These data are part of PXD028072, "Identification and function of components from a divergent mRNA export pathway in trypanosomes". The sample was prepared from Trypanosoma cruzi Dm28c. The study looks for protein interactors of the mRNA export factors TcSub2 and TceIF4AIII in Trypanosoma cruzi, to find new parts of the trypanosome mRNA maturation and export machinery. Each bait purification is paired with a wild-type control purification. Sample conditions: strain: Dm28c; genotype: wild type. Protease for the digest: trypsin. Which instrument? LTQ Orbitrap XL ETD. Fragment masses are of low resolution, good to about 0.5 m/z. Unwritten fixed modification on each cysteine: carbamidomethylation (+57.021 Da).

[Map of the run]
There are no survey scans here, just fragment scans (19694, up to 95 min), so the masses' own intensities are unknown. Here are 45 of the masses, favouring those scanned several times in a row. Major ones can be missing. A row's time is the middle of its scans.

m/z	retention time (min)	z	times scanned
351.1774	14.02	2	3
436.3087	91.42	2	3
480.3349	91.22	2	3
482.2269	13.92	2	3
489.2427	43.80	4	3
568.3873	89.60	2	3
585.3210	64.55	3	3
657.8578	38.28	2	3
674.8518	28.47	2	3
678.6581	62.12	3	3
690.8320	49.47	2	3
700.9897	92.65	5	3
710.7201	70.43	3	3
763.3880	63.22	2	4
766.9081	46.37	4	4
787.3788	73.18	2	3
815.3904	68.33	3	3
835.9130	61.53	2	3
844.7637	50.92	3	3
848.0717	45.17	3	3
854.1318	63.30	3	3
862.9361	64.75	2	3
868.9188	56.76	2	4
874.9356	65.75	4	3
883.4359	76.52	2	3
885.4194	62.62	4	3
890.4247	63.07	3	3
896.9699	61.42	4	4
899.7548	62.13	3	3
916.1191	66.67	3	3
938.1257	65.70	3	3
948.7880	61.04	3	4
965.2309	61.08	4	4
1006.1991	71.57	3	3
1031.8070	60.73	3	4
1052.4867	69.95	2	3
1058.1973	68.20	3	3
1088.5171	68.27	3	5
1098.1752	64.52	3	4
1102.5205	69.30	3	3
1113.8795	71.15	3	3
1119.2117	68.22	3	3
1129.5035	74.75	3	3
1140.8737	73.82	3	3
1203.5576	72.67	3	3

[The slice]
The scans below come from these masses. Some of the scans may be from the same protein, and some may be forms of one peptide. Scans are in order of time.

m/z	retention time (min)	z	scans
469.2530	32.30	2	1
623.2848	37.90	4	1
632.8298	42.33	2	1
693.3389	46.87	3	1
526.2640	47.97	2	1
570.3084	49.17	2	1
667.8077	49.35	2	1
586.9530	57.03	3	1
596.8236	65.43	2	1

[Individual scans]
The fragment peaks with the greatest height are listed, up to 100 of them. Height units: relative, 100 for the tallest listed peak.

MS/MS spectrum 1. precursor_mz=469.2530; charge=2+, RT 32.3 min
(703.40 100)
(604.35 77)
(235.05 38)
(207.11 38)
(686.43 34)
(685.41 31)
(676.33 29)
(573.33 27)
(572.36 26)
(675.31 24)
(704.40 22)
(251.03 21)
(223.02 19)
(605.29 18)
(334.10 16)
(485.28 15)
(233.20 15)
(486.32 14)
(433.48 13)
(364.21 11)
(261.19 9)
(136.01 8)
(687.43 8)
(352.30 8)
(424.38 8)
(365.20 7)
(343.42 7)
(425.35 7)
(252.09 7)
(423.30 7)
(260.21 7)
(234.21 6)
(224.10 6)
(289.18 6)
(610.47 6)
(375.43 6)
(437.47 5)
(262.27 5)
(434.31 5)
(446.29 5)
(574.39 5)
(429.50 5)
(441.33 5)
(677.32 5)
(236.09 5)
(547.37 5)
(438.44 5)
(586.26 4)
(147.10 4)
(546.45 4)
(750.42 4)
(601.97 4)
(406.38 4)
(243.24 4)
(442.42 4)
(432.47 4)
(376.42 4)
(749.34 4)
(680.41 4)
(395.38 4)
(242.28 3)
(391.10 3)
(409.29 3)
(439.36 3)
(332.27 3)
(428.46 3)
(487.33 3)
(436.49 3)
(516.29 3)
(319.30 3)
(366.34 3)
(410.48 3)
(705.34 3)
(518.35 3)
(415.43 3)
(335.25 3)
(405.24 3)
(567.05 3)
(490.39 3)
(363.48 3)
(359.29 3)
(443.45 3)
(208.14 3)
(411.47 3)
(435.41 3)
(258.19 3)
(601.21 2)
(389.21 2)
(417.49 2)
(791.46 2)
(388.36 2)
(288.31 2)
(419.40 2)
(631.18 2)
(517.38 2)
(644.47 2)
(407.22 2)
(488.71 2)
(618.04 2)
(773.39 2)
Sequences that fit:
1. AYVGTGIEK - near certain
Annotation:
mz,ion
136.01,imm Y
147.10,y1
207.11,a2
235.05,b2
334.10,b3
389.21,y3
391.10,b4
446.29,y4
547.37,y5
604.35,y6
605.29,y6 13C
703.40,y7
704.40,y7 13C
773.39,b8-H2O
791.46,b8

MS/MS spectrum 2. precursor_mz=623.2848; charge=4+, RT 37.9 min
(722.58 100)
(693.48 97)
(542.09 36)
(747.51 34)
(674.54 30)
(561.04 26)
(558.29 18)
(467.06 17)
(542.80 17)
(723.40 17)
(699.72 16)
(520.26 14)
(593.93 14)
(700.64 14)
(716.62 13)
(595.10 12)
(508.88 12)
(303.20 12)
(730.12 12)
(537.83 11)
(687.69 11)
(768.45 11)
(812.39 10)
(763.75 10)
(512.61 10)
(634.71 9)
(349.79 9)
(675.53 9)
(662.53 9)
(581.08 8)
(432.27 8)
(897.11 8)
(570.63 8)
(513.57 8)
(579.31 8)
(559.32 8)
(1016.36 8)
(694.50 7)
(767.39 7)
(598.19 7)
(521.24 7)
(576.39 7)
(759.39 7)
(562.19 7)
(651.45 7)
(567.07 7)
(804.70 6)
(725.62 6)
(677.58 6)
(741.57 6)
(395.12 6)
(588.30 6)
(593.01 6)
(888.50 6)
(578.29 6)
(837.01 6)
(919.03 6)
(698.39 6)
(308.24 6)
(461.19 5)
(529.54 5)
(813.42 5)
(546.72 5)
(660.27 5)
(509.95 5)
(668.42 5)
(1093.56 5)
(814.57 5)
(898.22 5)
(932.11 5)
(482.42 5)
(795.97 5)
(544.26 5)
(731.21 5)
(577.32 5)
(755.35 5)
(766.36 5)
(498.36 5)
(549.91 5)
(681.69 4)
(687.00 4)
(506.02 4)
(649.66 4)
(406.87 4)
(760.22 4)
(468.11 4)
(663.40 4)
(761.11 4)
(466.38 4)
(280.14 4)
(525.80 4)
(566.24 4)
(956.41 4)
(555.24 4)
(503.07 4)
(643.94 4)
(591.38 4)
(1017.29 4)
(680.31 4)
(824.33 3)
Sequences that fit:
1. [Gln->pyro-Glu]-QTLSGGQYHHPDAVGFGGHEEQR - near certain
Annotation:
mz,ion
303.20,y2
349.79,y5²⁺
432.27,y3
467.06,y13³⁺
508.88,y9²⁺
558.29,y10²⁺ or y15³⁺
561.04,y4
562.19,y4 13C
593.93,y11²⁺
674.54,y18³⁺
693.48,y19³⁺
698.39,y5
699.72,y13²⁺
722.58,y20³⁺
730.12,b21³⁺
755.35,y6
768.45,y14²⁺
812.39,y7
813.42,y7 13C
897.11,b18²⁺

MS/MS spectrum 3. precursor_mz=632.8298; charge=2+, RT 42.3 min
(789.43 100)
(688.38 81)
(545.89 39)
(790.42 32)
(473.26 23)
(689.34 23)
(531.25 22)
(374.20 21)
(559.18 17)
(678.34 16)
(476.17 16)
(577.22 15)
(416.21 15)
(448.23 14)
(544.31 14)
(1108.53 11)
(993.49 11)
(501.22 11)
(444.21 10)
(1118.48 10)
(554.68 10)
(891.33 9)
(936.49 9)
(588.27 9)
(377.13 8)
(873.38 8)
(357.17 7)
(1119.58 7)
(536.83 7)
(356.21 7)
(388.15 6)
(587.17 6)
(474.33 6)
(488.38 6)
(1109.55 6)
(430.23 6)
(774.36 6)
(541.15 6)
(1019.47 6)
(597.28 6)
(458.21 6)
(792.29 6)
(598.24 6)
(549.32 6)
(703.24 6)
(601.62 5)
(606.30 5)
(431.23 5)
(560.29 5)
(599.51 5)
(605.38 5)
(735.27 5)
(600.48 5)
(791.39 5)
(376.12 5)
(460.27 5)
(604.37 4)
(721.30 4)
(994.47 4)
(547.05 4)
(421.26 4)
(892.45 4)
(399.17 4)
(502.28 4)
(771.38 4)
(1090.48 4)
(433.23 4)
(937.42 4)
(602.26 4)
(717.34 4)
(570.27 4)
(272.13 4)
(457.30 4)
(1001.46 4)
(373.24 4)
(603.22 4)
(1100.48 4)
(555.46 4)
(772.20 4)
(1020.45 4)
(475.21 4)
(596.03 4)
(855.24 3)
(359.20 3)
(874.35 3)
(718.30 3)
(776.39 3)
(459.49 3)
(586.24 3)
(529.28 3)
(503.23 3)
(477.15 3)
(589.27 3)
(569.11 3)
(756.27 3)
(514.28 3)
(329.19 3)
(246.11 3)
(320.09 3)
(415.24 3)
Sequences that fit:
1. GVDGFTGSAVQVK - near certain
Annotation:
mz,ion
246.11,y2
272.13,b3
329.19,b4
356.21,y3-H2O
357.17,y3-NH3
374.20,y3
448.23,a5
458.21,b5-H2O
473.26,y4
474.33,y4 13C
476.17,b5
477.15,b5 13C
544.31,y5
545.89,y11-H2O²⁺
554.68,y11²⁺
559.18,b6-H2O
560.29,b6-H2O 13C
577.22,b6
688.38,y7
689.34,y7 13C
703.24,b8-H2O
721.30,b8
771.38,y8-H2O
774.36,b9-H2O
789.43,y8
790.42,y8 13C
792.29,b9
873.38,b10-H2O
874.35,b10-H2O 13C
891.33,b10
892.45,b10 13C
936.49,y9
937.42,y9 13C
993.49,y10
994.47,y10 13C
1001.46,b11-H2O
1019.47,b11
1020.45,b11 13C
1100.48,b12-H2O
1108.53,y11
1109.55,y11 13C
1118.48,b12
1119.58,b12 13C

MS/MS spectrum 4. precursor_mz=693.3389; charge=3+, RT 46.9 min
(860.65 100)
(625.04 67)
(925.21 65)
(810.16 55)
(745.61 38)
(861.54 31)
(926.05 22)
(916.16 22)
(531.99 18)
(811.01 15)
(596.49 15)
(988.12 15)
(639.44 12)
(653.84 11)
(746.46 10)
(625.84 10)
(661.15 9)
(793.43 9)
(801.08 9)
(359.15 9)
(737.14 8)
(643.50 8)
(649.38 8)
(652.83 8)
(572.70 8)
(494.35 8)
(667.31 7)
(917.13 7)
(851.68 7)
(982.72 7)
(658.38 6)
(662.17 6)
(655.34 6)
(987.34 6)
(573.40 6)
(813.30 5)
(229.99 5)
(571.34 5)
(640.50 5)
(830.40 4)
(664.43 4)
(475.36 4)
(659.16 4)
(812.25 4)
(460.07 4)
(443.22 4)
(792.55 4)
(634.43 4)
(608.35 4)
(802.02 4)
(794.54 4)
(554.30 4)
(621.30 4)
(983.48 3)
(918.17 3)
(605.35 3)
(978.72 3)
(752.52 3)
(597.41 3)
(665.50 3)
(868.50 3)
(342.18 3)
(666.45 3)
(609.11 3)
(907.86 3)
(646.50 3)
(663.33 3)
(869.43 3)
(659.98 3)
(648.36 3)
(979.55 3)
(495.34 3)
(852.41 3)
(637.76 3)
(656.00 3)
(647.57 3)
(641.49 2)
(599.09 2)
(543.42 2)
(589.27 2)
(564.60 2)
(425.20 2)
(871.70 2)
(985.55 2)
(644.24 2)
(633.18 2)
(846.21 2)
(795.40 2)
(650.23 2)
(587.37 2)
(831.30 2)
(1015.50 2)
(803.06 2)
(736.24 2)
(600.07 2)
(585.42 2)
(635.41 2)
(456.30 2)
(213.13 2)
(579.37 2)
Sequences that fit:
1. NDETEQIGEIRPSDTFVK - near certain
Annotation:
mz,ion
229.99,b2
359.15,b3
460.07,b4
494.35,y4
495.34,y4 13C
531.99,y9²⁺
589.27,b5
596.49,y10²⁺
625.04,y11²⁺
745.61,y13²⁺
793.43,y7
794.54,y7 13C
801.08,y14-H2O²⁺
810.16,y14²⁺
830.40,b7
831.30,b7 13C
860.65,y15²⁺
916.16,y16-H2O²⁺
925.21,y16²⁺

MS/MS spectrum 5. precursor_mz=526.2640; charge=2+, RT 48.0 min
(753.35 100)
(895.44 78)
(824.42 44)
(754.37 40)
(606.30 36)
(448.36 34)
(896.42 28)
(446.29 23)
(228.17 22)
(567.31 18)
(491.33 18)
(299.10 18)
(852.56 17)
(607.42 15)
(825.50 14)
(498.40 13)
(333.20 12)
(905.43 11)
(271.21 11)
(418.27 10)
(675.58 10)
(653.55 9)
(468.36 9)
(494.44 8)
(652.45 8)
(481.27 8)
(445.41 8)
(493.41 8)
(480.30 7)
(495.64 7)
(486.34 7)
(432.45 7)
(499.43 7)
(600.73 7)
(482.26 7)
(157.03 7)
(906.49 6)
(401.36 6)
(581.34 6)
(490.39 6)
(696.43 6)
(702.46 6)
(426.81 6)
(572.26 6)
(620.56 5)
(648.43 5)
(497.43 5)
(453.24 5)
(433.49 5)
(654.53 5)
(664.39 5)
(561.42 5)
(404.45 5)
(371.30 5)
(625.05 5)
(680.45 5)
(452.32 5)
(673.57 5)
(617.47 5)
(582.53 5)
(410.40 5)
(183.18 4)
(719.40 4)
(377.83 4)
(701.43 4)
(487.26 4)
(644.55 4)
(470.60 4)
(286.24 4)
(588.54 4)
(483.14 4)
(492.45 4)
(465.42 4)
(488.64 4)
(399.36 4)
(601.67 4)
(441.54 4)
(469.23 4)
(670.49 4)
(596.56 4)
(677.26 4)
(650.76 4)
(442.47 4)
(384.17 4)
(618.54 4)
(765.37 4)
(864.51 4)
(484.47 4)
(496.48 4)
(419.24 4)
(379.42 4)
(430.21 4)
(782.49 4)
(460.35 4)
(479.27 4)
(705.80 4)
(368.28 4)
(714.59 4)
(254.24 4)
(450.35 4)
Sequences that fit:
1. GVAAFDSAWK - near certain
Annotation:
mz,ion
157.03,b2
228.17,b3
271.21,a4
299.10,b4
333.20,y2
418.27,a5
446.29,b5
448.36,y8²⁺
491.33,y4
492.45,y4 13C
606.30,y5
607.42,y5 13C
701.43,b8-H2O
719.40,b8
753.35,y6
754.37,y6 13C
824.42,y7
825.50,y7 13C
895.44,y8
896.42,y8 13C
905.43,b9
906.49,b9 13C

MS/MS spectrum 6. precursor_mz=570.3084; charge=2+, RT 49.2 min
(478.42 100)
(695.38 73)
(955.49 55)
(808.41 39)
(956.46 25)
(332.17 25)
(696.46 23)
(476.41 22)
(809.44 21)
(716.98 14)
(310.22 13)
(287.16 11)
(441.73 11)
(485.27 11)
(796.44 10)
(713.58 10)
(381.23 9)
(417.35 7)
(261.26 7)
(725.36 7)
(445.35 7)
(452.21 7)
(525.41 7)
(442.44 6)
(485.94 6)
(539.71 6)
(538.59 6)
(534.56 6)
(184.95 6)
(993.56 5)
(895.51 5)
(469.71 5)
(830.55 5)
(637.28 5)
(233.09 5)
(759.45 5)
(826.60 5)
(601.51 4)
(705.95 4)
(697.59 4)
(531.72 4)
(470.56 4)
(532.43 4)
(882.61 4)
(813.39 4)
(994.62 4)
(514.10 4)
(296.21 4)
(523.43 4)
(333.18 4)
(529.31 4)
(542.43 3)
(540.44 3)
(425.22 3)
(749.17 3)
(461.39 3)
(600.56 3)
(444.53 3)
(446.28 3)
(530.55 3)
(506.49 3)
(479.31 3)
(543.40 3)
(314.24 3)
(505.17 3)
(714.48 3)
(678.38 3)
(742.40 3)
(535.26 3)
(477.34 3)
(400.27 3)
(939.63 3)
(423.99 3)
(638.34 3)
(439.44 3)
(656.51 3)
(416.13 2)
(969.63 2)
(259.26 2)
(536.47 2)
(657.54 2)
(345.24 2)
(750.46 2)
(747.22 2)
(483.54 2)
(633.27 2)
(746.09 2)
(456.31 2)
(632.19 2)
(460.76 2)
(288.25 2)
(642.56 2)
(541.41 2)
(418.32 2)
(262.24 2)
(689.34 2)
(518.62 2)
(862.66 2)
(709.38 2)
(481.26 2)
Sequences that fit:
1. ALFLENAAYK - near certain
Annotation:
mz,ion
310.22,y2
314.24,b3-H2O
332.17,b3
381.23,y3
417.35,a4
445.35,b4
452.21,y4
478.42,y8²⁺
695.38,y6
696.46,y6 13C
742.40,b7-NH3
759.45,b7
808.41,y7
809.44,y7 13C
813.39,b8-NH3
955.49,y8
956.46,y8 13C
993.56,b9
994.62,b9 13C

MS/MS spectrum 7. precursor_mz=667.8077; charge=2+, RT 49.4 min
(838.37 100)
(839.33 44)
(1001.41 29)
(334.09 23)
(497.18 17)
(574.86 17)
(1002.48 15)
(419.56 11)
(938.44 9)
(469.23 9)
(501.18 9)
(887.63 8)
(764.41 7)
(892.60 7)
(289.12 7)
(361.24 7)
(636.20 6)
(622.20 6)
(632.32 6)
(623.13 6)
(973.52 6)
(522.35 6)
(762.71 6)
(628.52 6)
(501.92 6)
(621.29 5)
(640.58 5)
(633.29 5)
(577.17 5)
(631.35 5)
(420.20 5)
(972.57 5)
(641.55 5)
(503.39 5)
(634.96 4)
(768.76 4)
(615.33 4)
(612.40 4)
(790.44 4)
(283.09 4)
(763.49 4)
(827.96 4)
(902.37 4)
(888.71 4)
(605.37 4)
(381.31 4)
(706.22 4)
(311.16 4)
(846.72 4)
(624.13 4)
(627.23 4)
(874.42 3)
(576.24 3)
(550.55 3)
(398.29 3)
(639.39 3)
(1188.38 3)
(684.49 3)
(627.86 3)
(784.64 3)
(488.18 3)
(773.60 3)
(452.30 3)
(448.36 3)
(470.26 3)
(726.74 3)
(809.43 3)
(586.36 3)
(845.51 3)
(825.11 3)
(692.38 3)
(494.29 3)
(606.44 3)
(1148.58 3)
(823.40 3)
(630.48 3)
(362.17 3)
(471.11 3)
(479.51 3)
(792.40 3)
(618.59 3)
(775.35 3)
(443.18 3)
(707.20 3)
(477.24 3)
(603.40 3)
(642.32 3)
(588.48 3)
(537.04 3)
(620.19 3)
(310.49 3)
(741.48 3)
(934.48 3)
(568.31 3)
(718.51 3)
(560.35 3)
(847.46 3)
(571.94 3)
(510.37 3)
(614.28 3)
Sequences that fit:
1. DAFYPQTMAYK - near certain
Annotation:
mz,ion
334.09,b3
381.31,y3
419.56,y7²⁺
469.23,a4
497.18,b4
501.18,y8²⁺
574.86,y9²⁺
576.24,b5-H2O
823.40,b7
838.37,y7
839.33,y7 13C
1001.41,y8
1002.48,y8 13C
1148.58,y9
1188.38,b10

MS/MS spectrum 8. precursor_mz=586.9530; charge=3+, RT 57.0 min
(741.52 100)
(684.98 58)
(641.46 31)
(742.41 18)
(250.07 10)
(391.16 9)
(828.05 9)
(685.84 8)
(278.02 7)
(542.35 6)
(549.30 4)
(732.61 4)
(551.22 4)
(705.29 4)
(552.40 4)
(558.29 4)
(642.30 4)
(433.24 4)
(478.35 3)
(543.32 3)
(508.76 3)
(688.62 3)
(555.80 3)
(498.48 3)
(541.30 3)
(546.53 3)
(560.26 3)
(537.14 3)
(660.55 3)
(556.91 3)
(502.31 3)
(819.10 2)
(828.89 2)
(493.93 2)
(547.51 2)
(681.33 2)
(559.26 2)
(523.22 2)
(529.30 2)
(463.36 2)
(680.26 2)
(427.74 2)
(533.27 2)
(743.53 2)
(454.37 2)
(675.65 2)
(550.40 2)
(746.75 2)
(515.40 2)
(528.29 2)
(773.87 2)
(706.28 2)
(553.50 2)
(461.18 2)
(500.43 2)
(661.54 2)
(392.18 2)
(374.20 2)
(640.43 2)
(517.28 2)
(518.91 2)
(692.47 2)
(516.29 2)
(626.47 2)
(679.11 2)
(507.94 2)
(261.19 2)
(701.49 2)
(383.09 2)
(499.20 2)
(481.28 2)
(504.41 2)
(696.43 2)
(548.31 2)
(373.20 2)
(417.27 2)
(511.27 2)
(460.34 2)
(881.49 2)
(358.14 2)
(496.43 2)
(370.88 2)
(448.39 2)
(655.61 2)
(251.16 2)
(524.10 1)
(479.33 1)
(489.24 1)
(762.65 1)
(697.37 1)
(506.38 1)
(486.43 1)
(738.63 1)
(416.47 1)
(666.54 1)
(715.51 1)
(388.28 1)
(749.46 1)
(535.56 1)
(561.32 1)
Sequences that fit:
1. NYLSPEEWSHVLER - near certain
Annotation:
mz,ion
250.07,a2
278.02,b2
391.16,b3
392.18,b3 13C
478.35,b4
479.33,b4 13C
641.46,y10²⁺
684.98,y11²⁺
741.52,y12²⁺

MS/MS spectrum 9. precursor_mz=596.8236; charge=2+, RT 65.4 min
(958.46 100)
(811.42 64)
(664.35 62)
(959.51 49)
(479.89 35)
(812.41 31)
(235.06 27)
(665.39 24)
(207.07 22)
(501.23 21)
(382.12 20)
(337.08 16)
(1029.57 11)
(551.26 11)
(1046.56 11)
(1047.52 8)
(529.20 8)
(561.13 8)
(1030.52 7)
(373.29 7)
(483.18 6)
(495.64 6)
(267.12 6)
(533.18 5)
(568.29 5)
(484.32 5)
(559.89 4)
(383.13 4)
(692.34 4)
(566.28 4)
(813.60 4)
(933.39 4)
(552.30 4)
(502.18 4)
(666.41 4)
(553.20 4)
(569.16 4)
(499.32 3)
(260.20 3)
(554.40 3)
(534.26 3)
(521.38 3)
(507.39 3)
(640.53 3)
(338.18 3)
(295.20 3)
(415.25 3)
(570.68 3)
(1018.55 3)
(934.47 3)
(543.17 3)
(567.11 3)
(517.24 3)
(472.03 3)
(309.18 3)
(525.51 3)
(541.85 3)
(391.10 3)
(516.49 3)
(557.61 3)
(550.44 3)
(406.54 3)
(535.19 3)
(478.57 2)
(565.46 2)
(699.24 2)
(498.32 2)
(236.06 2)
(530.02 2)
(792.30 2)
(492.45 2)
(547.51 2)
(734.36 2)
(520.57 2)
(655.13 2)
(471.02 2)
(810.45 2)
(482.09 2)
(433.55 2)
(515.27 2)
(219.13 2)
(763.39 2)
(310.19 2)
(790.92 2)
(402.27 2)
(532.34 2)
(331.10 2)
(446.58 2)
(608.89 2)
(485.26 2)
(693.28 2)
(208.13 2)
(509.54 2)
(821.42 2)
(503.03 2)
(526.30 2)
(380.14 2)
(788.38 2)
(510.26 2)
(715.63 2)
Sequences that fit:
1. YAFFYQLLK - near certain
Annotation:
mz,ion
207.07,a2
235.06,b2
260.20,y2
373.29,y3
382.12,b3
383.13,b3 13C
479.89,y7²⁺
501.23,y4
502.18,y4 13C
529.20,b4
530.02,b4 13C
664.35,y5
665.39,y5 13C
692.34,b5
693.28,b5 13C
811.42,y6
812.41,y6 13C
933.39,b7
934.47,b7 13C
958.46,y7
959.51,y7 13C
1029.57,y8
1030.52,y8 13C
1046.56,b8
1047.52,b8 13C

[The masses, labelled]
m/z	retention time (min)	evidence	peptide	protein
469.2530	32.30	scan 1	AYVGTGIEK	a variant or close relative of DUF2817 domain-containing protein (A0A2V2X4C2)
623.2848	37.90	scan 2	[Gln->pyro-Glu]-QTLSGGQYHHPDAVGFGGHEEQR	DUF2817 domain-containing protein (A0A2V2X4C2)
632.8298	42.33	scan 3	GVDGFTGSAVQVK	DUF2817 domain-containing protein (A0A2V2X4C2)
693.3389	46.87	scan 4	NDETEQIGEIRPSDTFVK	DUF2817 domain-containing protein (A0A2V2X4C2)
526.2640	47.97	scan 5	GVAAFDSAWK	DUF2817 domain-containing protein (A0A2V2X4C2)
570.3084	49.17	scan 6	ALFLENAAYK	DUF2817 domain-containing protein (A0A2V2X4C2)
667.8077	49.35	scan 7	DAFYPQTMAYK	DUF2817 domain-containing protein (A0A2V2X4C2)
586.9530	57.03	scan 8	NYLSPEEWSHVLER	DUF2817 domain-containing protein (A0A2V2X4C2)
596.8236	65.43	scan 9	YAFFYQLLK	a variant or close relative of DUF2817 domain-containing protein (A0A2V2X4C2)

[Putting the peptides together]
- Scans 1, 2, 3, 4, 5, 6, 7, 8 and 9: 9 peptides of DUF2817 domain-containing protein (C3747_28g37, A0A2V2X4C2) or of its close relatives.